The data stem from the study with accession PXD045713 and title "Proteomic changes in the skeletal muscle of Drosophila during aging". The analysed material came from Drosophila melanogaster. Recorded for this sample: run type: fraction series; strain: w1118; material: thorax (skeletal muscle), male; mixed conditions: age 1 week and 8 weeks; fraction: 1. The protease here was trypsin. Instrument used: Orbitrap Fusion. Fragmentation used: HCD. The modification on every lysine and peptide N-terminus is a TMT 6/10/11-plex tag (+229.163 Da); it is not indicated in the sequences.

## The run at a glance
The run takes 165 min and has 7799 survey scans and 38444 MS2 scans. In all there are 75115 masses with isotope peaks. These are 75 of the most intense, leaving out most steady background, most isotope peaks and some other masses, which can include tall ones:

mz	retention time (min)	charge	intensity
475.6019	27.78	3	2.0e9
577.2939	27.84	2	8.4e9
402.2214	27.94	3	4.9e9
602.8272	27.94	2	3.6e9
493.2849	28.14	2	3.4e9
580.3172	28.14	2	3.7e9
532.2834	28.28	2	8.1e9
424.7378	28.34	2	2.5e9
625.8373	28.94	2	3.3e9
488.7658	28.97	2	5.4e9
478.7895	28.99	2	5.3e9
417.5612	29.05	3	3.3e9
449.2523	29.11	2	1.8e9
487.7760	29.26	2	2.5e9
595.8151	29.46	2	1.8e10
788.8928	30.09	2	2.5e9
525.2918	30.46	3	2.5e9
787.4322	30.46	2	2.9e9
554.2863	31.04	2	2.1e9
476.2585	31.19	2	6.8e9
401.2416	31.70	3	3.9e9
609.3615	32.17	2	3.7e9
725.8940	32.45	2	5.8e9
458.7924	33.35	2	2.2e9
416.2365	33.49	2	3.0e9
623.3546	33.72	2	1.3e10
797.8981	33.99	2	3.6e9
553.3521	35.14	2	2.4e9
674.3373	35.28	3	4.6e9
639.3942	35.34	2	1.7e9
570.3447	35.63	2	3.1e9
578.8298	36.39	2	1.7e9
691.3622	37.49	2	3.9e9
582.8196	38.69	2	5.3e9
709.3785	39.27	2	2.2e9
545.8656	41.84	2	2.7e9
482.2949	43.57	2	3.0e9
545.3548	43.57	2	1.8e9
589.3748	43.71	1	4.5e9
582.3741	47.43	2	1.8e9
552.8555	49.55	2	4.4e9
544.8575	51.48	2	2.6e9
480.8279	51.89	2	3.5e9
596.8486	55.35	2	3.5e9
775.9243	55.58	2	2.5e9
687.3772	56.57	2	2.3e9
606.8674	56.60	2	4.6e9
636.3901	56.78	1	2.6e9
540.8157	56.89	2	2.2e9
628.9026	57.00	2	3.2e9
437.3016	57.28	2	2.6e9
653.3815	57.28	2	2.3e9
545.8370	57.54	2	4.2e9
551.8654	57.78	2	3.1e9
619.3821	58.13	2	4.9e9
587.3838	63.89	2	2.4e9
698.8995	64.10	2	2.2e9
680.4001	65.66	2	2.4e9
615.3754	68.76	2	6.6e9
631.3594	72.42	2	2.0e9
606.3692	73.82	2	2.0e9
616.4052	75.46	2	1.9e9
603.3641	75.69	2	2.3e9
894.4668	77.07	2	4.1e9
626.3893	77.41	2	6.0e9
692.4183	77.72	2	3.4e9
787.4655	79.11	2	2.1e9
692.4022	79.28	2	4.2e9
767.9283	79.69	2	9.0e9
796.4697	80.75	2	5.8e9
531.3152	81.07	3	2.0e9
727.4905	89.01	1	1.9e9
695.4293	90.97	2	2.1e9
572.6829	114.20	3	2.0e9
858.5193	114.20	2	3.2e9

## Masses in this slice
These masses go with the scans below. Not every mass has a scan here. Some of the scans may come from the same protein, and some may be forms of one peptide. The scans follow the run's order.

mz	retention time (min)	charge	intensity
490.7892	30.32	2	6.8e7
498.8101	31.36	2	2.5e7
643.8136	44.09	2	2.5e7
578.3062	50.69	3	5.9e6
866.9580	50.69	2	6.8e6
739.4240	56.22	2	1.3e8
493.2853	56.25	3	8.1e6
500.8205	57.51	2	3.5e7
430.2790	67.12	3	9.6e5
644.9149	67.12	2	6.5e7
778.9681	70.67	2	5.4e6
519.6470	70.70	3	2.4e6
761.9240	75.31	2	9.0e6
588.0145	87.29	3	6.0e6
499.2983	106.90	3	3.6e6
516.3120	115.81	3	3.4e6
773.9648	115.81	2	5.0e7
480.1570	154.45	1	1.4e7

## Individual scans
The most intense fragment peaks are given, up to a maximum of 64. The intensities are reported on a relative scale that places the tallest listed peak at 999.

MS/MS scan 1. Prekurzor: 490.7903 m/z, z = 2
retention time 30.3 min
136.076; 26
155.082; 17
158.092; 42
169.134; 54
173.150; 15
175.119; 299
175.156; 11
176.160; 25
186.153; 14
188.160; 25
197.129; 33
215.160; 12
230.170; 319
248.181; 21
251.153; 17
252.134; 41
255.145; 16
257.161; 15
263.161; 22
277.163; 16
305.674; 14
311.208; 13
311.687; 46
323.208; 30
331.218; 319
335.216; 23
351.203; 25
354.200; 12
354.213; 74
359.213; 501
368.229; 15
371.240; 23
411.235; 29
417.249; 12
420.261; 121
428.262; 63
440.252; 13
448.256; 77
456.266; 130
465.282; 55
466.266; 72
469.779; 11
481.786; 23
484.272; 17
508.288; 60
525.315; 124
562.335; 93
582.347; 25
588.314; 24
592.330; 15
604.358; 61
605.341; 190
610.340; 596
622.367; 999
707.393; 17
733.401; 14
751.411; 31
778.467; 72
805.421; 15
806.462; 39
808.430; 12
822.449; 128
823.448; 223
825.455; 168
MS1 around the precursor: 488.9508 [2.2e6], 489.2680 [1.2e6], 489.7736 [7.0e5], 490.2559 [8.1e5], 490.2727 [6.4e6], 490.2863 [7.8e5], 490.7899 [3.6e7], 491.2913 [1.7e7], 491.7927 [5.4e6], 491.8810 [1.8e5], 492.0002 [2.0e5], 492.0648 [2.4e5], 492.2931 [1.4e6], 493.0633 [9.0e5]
Best match: EPPGPVR, probability 99%
Protein: Neurexin-4 (Nrx-IV, Q94887)
Peak identities: 622.37 y6 | 610.34 b4 | 359.21 b1 | 230.17 whole tag | 331.22 a1 | 175.12 y1 | 605.34 y6-17 | 456.27 b2 | 525.32 y5 | 448.26 internal-PPGPV | 354.21 y3-17 | 778.47 a6 | 428.26 y4 | 508.29 y5-17 | 169.13 internal-PV-28 | 311.69 y6(2+) | 158.09 y1-17 | 252.13 internal-PPG | 806.46 b6 | 197.13 internal-PV | 411.24 y4-17 | 582.35 a4 | 351.20 internal-PGPV | 371.24 y3 | 481.79 p-18(2+) | 263.16 y5(2+) | 155.08 internal-PG | 707.39 b5 | 592.33 b4-18 | 257.16 y2-17

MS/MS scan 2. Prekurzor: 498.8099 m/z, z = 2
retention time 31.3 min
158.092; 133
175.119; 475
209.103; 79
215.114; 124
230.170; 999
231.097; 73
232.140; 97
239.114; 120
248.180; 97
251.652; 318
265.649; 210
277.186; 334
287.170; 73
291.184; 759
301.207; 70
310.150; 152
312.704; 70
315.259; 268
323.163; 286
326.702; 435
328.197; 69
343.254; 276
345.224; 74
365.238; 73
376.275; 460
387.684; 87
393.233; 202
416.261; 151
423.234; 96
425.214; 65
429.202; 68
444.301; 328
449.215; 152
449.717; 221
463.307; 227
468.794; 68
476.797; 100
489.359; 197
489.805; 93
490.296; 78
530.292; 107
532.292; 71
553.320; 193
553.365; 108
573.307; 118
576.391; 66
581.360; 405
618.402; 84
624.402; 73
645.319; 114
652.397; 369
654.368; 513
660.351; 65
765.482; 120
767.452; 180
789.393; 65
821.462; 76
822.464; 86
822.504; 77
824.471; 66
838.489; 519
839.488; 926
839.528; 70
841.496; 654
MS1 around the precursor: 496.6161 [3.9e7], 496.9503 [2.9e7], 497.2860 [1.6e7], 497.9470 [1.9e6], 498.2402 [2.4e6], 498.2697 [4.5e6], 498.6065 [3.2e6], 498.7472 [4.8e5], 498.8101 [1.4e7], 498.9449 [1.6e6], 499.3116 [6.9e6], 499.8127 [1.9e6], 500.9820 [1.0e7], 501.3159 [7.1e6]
Best match: ITHALGR, probability 90%
Peak identities: 230.17 whole tag | 654.37 y6 | 175.12 y1 | 326.70 b4(2+) | 581.36 b3 | 652.40 b4 | 444.30 b2 | 343.25 b1 | 315.26 a1 | 553.32 y5 | 310.15 internal-THA | 416.26 y4 | 158.09 y1-17 | 215.11 y2-17 | 765.48 b5 | 553.37 a3 | 232.14 y2 | 423.23 internal-THAL | 489.81 p-18(2+) | 490.30 p-17(2+) | 822.50 b6 | 345.22 y3 | 624.40 a4 | 328.20 y3-17

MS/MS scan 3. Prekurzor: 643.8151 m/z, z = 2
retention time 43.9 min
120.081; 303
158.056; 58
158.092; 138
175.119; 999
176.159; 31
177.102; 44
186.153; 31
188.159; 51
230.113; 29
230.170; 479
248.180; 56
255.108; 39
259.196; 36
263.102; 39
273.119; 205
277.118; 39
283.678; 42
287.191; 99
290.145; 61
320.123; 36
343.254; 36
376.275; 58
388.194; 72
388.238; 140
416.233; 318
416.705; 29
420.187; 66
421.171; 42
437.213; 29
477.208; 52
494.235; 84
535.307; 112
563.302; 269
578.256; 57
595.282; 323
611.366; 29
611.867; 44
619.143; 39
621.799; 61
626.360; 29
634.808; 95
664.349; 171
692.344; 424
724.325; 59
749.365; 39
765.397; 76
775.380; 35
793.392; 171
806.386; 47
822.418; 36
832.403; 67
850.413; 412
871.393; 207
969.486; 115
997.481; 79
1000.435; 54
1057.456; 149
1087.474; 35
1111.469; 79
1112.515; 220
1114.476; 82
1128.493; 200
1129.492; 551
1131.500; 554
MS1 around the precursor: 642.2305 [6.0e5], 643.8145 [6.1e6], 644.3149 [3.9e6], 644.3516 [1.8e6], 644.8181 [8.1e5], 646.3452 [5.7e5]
Best match: GEFETGFDR, probability 99%
Protein: Elongation factor 1 alpha-like factor (eRF3, P91944)
Peak identities: 175.12 y1 | 230.17 whole tag | 692.34 b4 | 850.41 b6 | 595.28 y5 | 416.23 b2 | 120.08 imm F | 563.30 b3 | 1112.52 b8 | 871.39 y7 | 273.12 y2-17 | 664.35 a4 | 793.39 b5 | 388.24 a2 | 158.09 y1-17 | 969.49 a7 | 535.31 a3 | 287.19 b1 | 634.81 p-18(2+) | 494.24 y4 | 997.48 b7 | 765.40 a5 | 832.40 b6-18 | 420.19 y3-17 | 290.15 y2 | 724.33 y6 | 578.26 y5-17 | 1000.44 y8 | 477.21 y4-17 | 421.17 internal-TGFD | 263.10 internal-FD | 277.12 internal-EF | 320.12 internal-GFD | 822.42 a6 | 259.20 a1 | 775.38 b5-18 | 437.21 y3

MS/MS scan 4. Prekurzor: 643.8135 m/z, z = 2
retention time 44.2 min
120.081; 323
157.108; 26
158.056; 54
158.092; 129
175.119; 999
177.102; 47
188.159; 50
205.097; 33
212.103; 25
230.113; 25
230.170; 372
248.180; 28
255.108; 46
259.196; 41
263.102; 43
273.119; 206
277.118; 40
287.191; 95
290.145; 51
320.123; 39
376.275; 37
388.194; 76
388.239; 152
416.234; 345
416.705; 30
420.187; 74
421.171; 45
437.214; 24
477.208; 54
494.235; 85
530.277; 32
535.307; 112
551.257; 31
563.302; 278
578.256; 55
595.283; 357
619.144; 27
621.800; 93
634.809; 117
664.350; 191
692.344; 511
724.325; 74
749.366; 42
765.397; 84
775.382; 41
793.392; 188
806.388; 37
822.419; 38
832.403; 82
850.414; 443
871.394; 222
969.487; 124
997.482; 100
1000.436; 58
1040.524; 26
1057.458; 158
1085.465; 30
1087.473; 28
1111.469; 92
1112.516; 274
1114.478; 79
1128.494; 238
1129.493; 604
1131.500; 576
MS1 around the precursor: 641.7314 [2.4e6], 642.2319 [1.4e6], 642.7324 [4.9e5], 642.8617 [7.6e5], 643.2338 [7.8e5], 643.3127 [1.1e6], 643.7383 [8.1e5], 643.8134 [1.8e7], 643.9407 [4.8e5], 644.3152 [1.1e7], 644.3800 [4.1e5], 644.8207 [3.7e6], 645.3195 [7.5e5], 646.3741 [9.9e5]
Same precursor as scan 3 and at about the same time. Recurring here: scan 3's y1, y2, y3, y4, y5, y6, y7 and y8.
Best match: GEFETGFDR, probability 99%
Protein: Elongation factor 1 alpha-like factor (eRF3, P91944)
Peak identities: 175.12 y1 | 692.34 b4 | 850.41 b6 | 230.17 whole tag | 595.28 y5 | 416.23 b2 | 120.08 imm F | 563.30 b3 | 1112.52 b8 | 871.39 y7 | 273.12 y2-17 | 664.35 a4 | 793.39 b5 | 388.24 a2 | 158.09 y1-17 | 969.49 a7 | 634.81 p-18(2+) | 535.31 a3 | 997.48 b7 | 287.19 b1 | 494.24 y4 | 765.40 a5 | 832.40 b6-18 | 420.19 y3-17 | 724.33 y6 | 1000.44 y8 | 578.26 y5-17 | 477.21 y4-17 | 290.15 y2 | 177.10 internal-GF-28 | 421.17 internal-TGFD | 263.10 internal-FD | 775.38 b5-18 | 259.20 a1 | 277.12 internal-EF | 320.12 internal-GFD | 822.42 a6 | 205.10 internal-GF | 157.11 y1-18 | 437.21 y3

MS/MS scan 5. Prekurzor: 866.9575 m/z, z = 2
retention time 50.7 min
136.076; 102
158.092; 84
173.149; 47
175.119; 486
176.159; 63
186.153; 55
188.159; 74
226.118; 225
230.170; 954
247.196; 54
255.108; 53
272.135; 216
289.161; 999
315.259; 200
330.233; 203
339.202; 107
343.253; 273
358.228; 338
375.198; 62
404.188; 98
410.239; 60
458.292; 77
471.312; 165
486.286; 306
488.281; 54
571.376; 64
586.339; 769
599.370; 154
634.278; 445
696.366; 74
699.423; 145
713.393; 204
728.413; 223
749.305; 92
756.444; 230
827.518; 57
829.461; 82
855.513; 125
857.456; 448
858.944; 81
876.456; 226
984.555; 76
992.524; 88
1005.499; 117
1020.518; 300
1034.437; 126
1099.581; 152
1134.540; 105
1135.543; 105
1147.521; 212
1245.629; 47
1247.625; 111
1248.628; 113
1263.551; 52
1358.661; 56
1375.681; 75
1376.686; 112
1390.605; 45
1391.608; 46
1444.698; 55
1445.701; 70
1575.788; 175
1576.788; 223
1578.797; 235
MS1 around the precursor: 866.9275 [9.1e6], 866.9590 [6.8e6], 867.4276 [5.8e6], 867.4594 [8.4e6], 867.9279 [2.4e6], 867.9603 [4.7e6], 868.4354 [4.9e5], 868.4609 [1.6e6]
Best match: QQLEEYPQLAER, probability 99%
Protein: LD38689p (TTLL12, Q7JVG6)
Peak identities: 230.17 whole tag | 175.12 y1 | 857.46 b5 | 358.23 b1 | 486.29 b2 | 1020.52 b6 | 876.46 y7 | 728.41 b4 | 713.39 y6 | 330.23 a1 | 599.37 b3 | 1005.50 y8 | 1248.63 y10 13C | 1376.69 y11 13C | 1247.63 y10 | 339.20 internal-PQL | 1135.54 y9 13C | 1134.54 y9 | 136.08 imm Y | 992.52 a6 | 158.09 y1-17 | 829.46 a5 | 458.29 a2 | 1375.68 y11 | 696.37 y6-17 | 571.38 a3 | 375.20 y3 | 410.24 internal-PQLA | 1358.66 y11-17 | 488.28 y4 | 1245.63 b8

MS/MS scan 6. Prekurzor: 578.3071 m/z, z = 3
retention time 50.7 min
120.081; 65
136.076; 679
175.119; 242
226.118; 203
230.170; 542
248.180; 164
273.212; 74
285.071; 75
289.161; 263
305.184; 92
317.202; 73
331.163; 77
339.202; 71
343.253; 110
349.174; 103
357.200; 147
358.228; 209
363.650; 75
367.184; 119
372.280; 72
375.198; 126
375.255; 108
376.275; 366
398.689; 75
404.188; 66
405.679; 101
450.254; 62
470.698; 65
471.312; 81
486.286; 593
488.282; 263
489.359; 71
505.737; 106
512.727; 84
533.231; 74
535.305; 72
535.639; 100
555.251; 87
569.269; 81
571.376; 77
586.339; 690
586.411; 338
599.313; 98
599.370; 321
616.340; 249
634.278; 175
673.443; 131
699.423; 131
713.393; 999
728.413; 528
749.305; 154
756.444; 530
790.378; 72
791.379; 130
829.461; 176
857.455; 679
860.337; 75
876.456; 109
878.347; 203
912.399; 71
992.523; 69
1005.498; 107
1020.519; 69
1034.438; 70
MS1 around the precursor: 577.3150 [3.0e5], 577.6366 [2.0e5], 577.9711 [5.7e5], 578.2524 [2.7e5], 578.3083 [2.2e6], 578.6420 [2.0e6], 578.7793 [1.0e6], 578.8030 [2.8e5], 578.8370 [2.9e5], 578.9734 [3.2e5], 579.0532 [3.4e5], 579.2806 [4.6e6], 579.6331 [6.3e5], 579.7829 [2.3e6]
The same neutral mass as scan 5, at another charge and at about the same time. Recurring here: scan 5's b5, b6, y1, y3, y4, y6, y7 and y8.
Best match: QQLEEYPQLAER, probability 99%
Protein: LD38689p (TTLL12, Q7JVG6)
Peak identities: 713.39 y6 | 136.08 imm Y | 857.46 b5 | 486.29 b2 | 230.17 whole tag | 728.41 b4 | 599.37 b3 | 488.28 y4 | 616.34 y5 | 175.12 y1 | 358.23 b1 | 226.12 internal-PQ | 829.46 a5 | 357.20 y6(2+) | 375.20 y3 | 876.46 y7 | 1005.50 y8 | 599.31 y5-17 | 571.38 a3 | 339.20 internal-PQL | 992.52 a6 | 1020.52 b6

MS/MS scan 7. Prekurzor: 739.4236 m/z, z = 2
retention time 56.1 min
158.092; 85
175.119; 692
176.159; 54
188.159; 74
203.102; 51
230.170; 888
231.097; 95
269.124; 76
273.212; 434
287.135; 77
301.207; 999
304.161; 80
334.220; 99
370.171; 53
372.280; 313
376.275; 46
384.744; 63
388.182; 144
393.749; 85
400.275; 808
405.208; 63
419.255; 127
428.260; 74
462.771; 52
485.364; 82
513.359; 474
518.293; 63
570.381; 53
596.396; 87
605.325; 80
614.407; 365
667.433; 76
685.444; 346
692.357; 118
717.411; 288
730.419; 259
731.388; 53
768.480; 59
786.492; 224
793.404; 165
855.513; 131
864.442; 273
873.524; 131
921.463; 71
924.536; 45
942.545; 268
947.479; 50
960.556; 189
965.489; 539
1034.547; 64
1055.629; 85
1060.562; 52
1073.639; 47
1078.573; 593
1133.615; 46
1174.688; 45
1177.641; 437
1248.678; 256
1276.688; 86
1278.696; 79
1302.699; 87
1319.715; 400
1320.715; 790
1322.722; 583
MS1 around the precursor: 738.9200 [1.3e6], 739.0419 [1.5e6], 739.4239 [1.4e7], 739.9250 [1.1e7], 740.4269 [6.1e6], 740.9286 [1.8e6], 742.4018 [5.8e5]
Best match: AVLTATSSLTER, probability 99%
Protein: Neurexin-4 (Nrx-IV, Q94887)
Peak identities: 301.21 b1 | 230.17 whole tag | 400.28 b2 | 175.12 y1 | 1078.57 y10 | 965.49 y9 | 513.36 b3 | 1177.64 y11 | 273.21 a1 | 614.41 b4 | 685.44 b5 | 372.28 a2 | 864.44 y8 | 942.55 b8-18 | 730.42 p-18(2+) | 786.49 b6 | 960.56 b8 | 793.40 y7 | 388.18 y3-17 | 855.51 b7-18 | 873.52 b7 | 692.36 y6 | 231.10 internal-TE | 596.40 b4-18 | 1055.63 b9-18 | 158.09 y1-17 | 485.36 a3 | 304.16 y2 | 605.33 y5 | 287.14 y2-17 | 667.43 b5-18 | 405.21 y3 | 518.29 y4 | 768.48 b6-18 | 1060.56 y10-18 | 203.10 internal-TE-28 | 947.48 y9-18 | 1073.64 b9 | 1174.69 b10

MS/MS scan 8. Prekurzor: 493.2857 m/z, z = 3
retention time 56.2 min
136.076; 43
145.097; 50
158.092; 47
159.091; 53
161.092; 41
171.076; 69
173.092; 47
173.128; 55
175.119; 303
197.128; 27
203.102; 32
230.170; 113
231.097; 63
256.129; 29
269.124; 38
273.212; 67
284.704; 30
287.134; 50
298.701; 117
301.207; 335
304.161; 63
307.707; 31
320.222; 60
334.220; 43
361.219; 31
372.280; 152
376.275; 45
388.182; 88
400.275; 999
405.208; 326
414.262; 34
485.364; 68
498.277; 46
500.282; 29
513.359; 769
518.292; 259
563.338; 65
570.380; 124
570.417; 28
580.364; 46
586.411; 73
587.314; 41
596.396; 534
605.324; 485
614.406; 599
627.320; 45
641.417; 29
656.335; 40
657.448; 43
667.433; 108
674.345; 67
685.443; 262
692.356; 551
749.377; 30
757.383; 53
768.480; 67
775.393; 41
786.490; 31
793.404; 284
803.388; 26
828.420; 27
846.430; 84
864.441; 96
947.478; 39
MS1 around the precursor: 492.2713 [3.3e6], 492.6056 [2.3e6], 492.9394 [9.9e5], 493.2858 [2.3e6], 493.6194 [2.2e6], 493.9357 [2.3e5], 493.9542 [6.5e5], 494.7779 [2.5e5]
The same neutral mass as scan 7, in a different charge state and at about the same time. Shared peaks include scan 7's y1, y2, y3, y4, y5, y6, y7 and y8.
Best match: AVLTATSSLTER, probability 99%
Protein: Neurexin-4 (Nrx-IV, Q94887)
Peak identities: 400.28 b2 | 513.36 b3 | 614.41 b4 | 692.36 y6 | 596.40 b4-18 | 605.32 y5 | 301.21 b1 | 405.21 y3 | 175.12 y1 | 793.40 y7 | 685.44 b5 | 518.29 y4 | 372.28 a2 | 230.17 whole tag | 667.43 b5-18 | 864.44 y8 | 388.18 y3-17 | 846.43 y8-18 | 586.41 a4 | 485.36 a3 | 273.21 a1 | 768.48 b6-18 | 674.35 y6-18 | 231.10 internal-TE | 304.16 y2 | 145.10 internal-TA-28 | 287.13 y2-17 | 173.09 internal-TA | 158.09 y1-17 | 657.45 a5 | 587.31 y5-18 | 775.39 y7-18 | 947.48 y9-18 | 203.10 internal-TE-28 | 786.49 b6 | 500.28 y4-18
Further peaks fit a co-eluting peptide: AVYWVEHVSR (3+), giving 361.22 y3 | 498.28 y4 | 563.34 b3 | 627.32 y5

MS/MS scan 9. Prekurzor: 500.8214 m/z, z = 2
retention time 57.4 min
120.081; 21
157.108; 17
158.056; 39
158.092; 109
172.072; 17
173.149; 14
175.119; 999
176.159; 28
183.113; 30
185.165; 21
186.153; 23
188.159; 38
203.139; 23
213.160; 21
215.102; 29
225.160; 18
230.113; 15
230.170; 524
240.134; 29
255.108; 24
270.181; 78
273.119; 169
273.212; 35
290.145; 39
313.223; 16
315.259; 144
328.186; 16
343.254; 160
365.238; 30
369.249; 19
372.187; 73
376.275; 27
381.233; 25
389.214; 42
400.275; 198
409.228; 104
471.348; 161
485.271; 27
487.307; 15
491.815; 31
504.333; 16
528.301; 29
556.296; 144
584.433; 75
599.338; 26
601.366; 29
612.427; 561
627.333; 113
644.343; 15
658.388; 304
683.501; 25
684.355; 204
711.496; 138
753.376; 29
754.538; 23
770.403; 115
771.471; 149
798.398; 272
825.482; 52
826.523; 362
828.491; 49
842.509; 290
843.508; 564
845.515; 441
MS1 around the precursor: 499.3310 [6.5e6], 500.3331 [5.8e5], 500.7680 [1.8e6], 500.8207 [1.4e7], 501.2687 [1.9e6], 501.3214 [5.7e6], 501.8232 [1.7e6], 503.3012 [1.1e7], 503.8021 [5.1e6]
Best match: LGVIVDR, probability 90%
Protein: Reticulocalbin-3 (scf, Q9W0H8)
Peak identities: 175.12 y1 | 612.43 b4 | 230.17 whole tag | 826.52 b6 | 658.39 y6 | 400.28 b2 | 273.12 y2-17 | 471.35 a3 | 343.25 b1 | 315.26 a1 | 711.50 b5 | 158.09 y1-17 | 270.18 internal-GVI | 584.43 a4 | 372.19 y3-17 | 389.21 y3 | 290.15 y2 | 491.82 p-18(2+) | 215.10 internal-VD | 601.37 y5 | 485.27 y4-17 | 683.50 a5 | 185.17 internal-VI-28 | 213.16 internal-VI | 369.25 internal-GVIV | 157.11 y1-18 | 328.19 internal-IVD

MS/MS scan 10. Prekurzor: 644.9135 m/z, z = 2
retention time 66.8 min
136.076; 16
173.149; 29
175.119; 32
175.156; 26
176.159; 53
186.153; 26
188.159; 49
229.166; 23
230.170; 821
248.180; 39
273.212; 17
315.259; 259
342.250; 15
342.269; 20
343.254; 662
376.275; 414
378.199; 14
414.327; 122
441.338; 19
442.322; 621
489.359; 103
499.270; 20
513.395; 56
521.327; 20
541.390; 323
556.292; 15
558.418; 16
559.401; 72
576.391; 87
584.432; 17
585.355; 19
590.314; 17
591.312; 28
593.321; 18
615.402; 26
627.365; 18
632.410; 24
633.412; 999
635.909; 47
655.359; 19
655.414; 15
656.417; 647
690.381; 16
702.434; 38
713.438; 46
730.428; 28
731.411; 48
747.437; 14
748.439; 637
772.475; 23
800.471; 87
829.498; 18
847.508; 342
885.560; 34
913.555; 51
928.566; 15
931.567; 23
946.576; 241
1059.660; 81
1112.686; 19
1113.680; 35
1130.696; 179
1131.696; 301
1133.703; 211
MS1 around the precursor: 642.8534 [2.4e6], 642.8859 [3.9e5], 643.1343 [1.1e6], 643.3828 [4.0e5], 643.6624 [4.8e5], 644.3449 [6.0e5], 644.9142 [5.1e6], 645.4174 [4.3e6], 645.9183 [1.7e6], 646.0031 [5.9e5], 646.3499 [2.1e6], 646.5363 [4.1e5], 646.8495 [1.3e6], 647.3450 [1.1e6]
Best match: LVVDGSIK, probability 99%
Protein: Neurexin-4 (Nrx-IV, Q94887)
Peak identities: 633.41 y4 | 230.17 whole tag | 343.25 b1 | 656.42 b4 | 748.44 y5 | 442.32 b2 | 376.28 y1 | 847.51 y6 | 541.39 b3 | 315.26 a1 | 946.58 y7 | 414.33 a2 | 489.36 y2 | 800.47 b6 | 576.39 y3 | 513.40 a3 | 913.56 b7 | 731.41 y5-17 | 635.91 p-18(2+) | 713.44 b5 | 885.56 a7 | 730.43 y5-18 | 615.40 y4-18 | 772.48 a6 | 829.50 y6-18 | 928.57 y7-18

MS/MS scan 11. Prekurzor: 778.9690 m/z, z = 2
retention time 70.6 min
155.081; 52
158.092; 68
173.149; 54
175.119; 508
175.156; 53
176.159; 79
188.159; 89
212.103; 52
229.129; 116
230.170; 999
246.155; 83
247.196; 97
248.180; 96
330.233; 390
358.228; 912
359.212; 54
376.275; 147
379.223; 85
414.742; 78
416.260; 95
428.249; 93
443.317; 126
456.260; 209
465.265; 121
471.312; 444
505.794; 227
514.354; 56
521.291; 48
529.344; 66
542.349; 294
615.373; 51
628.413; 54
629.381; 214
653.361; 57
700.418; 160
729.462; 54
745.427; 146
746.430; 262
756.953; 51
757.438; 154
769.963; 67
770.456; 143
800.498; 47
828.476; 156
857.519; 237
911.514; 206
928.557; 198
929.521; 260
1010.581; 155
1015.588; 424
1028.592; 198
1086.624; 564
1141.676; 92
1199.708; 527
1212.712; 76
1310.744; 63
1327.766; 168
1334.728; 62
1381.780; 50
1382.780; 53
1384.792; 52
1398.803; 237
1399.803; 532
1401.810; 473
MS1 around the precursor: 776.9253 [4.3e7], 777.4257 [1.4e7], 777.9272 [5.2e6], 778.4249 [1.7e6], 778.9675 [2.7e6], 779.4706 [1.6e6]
Best match: QLASAGATVIAVAR, probability 99%
Protein: RH08058p (CG7322, Q8SYA6)
Peak identities: 230.17 whole tag | 358.23 b1 | 1086.62 y12 | 1199.71 y13 | 175.12 y1 | 471.31 b2 | 1015.59 y11 | 330.23 a1 | 542.35 b3 | 929.52 b8 | 857.52 y9 | 629.38 b4 | 911.51 b8-18 | 1028.59 b9 | 928.56 y10 | 700.42 b5 | 828.48 b7 | 1010.58 b9-18 | 757.44 b6 | 770.46 p-17(2+) | 443.32 a2 | 229.13 y2-17 | 416.26 y4 | 1141.68 b10 | 246.16 y2 | 1212.71 b11 | 158.09 y1-17 | 769.96 p-18(2+) | 529.34 y5 | 514.35 a3 | 628.41 y6 | 729.46 y7 | 800.50 y8

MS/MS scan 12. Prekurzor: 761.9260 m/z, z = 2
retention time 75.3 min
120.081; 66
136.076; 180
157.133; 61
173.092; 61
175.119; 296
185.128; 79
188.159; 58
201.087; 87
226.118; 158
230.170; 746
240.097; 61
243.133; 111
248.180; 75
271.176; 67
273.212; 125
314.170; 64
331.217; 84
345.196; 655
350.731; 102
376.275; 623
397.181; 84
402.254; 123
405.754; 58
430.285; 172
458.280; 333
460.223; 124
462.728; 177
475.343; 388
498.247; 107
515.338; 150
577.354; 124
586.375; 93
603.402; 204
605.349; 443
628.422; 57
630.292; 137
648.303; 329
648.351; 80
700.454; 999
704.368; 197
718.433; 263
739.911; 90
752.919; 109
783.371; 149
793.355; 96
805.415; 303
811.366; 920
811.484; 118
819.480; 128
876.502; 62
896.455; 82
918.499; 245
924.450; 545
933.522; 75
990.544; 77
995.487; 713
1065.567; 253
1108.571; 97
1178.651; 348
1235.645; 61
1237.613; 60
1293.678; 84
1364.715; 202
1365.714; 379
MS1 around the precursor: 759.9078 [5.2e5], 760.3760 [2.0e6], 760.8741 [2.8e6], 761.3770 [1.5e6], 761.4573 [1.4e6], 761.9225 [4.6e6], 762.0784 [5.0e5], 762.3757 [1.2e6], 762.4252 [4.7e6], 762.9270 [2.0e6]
Best match: DLFLTGGGTGSIR, probability 99%
Protein: IP21291p (CG14353-RA, B3DNI4)
Peak identities: 230.17 whole tag | 345.20 b1 | 605.35 b3 | 1178.65 y12 | 458.28 b2 | 805.42 y9 | 175.12 y1 | 718.43 b4 | 1065.57 y11 | 918.50 y10 | 704.37 y8 | 430.29 a2 | 819.48 b5 | 577.35 a3 | 752.92 p-18(2+) | 990.54 b8 | 933.52 b7 | 271.18 y2-17 | 120.08 imm F | 876.50 b6 | 1235.65 b11

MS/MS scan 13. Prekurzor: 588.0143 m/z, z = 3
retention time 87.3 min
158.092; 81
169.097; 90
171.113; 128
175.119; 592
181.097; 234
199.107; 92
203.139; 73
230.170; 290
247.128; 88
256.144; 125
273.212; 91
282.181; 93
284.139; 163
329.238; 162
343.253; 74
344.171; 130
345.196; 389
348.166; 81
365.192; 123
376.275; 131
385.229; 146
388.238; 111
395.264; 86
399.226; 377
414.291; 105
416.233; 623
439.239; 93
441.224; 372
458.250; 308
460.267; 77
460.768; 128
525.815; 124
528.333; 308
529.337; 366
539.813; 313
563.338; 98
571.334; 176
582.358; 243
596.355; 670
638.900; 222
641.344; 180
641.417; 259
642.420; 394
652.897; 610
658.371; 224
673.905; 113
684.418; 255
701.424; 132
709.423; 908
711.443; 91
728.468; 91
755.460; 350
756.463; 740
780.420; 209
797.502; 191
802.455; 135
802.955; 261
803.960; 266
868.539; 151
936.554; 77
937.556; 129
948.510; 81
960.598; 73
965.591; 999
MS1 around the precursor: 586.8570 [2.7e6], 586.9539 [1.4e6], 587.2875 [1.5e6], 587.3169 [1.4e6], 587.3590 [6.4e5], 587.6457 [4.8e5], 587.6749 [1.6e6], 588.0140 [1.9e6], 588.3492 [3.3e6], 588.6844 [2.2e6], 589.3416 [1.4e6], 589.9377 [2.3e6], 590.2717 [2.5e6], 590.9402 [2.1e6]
Best match: DAPQRPALLLPWR, probability 99%
Protein: LD38689p (TTLL12, Q7JVG6)
Peak identities: 965.59 y8 | 709.42 y12(2+) | 596.36 b9(2+) | 416.23 b2 | 652.90 b10(2+) | 175.12 y1 | 345.20 b1 | 399.23 b5(2+) | 441.22 y3-17 | 539.81 b8(2+) | 458.25 y3 | 230.17 whole tag | 684.42 y5 | 780.42 b5-17 | 797.50 y6 | 641.34 b4 | 571.33 y4 | 284.14 internal-PW | 868.54 y7 | 701.42 b11(2+) | 344.17 y2-17 | 256.14 internal-PW-28 | 673.91 y11(2+) | 388.24 a2 | 282.18 internal-PAL | 439.24 b6-17(2+) | 169.10 internal-AP | 395.26 internal-PALL | 948.51 b7-17 | 158.09 y1-17

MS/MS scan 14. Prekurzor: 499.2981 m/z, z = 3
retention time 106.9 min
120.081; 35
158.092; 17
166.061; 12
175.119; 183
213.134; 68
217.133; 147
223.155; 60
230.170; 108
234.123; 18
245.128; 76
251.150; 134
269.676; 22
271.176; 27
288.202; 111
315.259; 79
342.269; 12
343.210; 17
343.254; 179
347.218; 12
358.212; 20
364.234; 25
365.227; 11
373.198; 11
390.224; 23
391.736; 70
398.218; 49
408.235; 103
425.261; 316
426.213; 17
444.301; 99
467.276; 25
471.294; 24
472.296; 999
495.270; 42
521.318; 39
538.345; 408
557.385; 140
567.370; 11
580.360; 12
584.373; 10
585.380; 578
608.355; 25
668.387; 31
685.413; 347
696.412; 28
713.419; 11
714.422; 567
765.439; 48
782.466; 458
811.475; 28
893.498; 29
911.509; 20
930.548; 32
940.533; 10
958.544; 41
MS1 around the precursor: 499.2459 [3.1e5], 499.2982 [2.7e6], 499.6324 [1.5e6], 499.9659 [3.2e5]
Best match: IELEPFLHLR, probability 99%
Protein: RE08455p (CG4752, Q8MS45)
Peak identities: 472.30 b2 | 585.38 b3 | 714.42 b4 | 782.47 y6 | 538.35 y4 | 685.41 y5 | 425.26 y3 | 175.12 y1 | 343.25 b1 | 217.13 internal-PF-28 | 557.39 a3 | 251.15 internal-LH | 288.20 y2 | 230.17 whole tag | 408.24 y3-17 | 444.30 a2 | 315.26 a1 | 245.13 internal-PF | 391.74 y6(2+) | 213.13 y3(2+) | 223.16 internal-LH-28 | 398.22 internal-FLH | 765.44 y6-17 | 495.27 internal-PFLH | 958.54 b6 | 521.32 y4-17 | 120.08 imm F | 930.55 a6 | 668.39 y5-17 | 893.50 y7-18 | 811.48 b5 | 696.41 b4-18 | 271.18 y2-17 | 608.36 internal-PFLHL | 364.23 internal-LHL | 269.68 y4(2+) | 358.21 internal-PFL | 911.51 y7 | 158.09 y1-17 | 343.21 y5(2+) | 567.37 b3-18 | 940.53 b6-18

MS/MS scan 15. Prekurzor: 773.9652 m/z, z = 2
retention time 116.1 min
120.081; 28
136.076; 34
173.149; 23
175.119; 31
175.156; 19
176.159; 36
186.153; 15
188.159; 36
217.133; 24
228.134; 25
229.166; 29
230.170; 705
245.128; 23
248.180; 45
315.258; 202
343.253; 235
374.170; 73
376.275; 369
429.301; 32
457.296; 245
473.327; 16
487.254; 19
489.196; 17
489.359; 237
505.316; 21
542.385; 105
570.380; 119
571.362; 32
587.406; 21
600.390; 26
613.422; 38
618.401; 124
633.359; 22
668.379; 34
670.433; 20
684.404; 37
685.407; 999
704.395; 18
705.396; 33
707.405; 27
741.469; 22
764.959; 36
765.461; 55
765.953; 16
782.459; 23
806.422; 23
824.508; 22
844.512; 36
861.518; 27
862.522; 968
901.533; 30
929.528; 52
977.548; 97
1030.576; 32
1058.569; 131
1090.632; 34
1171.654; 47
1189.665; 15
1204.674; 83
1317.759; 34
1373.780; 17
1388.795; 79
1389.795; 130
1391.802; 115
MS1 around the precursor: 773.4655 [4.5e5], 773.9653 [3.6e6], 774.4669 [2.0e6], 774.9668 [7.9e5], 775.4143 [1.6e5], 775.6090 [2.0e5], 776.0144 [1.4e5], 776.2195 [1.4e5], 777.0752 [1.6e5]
Best match: INLDPFEIK, probability 99%
Protein: ABC-type glutathione-S-conjugate transporter (MRP, Q7KTC0)
Peak identities: 685.41 b4 | 862.52 y5 | 230.17 whole tag | 376.28 y1 | 457.30 b2 | 489.36 y2 | 343.25 b1 | 315.26 a1 | 1058.57 b7 | 618.40 y3 | 570.38 b3 | 542.39 a3 | 977.55 y6 | 1204.67 y8 | 374.17 internal-PFE | 765.46 p-18(2+) 13C | 929.53 b6 | 1171.65 b8 | 764.96 p-18(2+) | 844.51 y5-18 | 668.38 b4-17 | 1090.63 y7 | 429.30 a2 | 1030.58 a7 | 901.53 a6 | 120.08 imm F | 600.39 y3-18 | 228.13 internal-NL | 217.13 internal-PF-28 | 245.13 internal-PF | 782.46 b5 | 487.25 internal-PFEI | 489.20 internal-DPFE

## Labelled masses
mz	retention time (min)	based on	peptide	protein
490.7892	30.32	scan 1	EPPGPVR	Nrx-IV
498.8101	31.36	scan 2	ITHALGR	-
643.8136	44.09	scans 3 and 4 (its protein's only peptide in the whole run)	GEFETGFDR	eRF3 (rests on one peptide)
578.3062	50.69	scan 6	QQLEEYPQLAER	TTLL12
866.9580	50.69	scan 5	QQLEEYPQLAER	TTLL12
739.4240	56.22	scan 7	AVLTATSSLTER	Nrx-IV
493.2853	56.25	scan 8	AVLTATSSLTER	Nrx-IV
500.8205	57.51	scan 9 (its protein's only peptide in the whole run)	LGVIVDR	scf (rests on one peptide)
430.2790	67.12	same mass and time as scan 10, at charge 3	LVVDGSIK	Nrx-IV
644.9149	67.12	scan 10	LVVDGSIK	Nrx-IV
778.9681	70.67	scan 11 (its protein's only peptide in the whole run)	QLASAGATVIAVAR	RH08058p (Q8SYA6) (rests on one peptide)
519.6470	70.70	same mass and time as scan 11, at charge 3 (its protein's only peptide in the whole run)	QLASAGATVIAVAR	RH08058p (Q8SYA6) (rests on one peptide)
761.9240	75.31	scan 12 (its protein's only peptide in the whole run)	DLFLTGGGTGSIR	IP21291p (B3DNI4) (rests on one peptide)
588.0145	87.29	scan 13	DAPQRPALLLPWR	TTLL12
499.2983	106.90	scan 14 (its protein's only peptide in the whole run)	IELEPFLHLR	RE08455p (Q8MS45) (rests on one peptide)
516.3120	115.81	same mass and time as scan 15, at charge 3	INLDPFEIK	MRP
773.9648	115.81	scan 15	INLDPFEIK	MRP
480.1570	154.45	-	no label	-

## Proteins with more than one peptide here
- Scans 1, 7, 8 and 10: 3 peptides of Neurexin-4 (Nrx-IV, Q94887). These scans cover residues 55-66, 893-900 and 905-911 of its 1284 residues.
- Scans 5, 6 and 13: 2 peptides of LD38689p (TTLL12, Q7JVG6). These scans cover residues 106-117 and 220-232 of its 626 residues.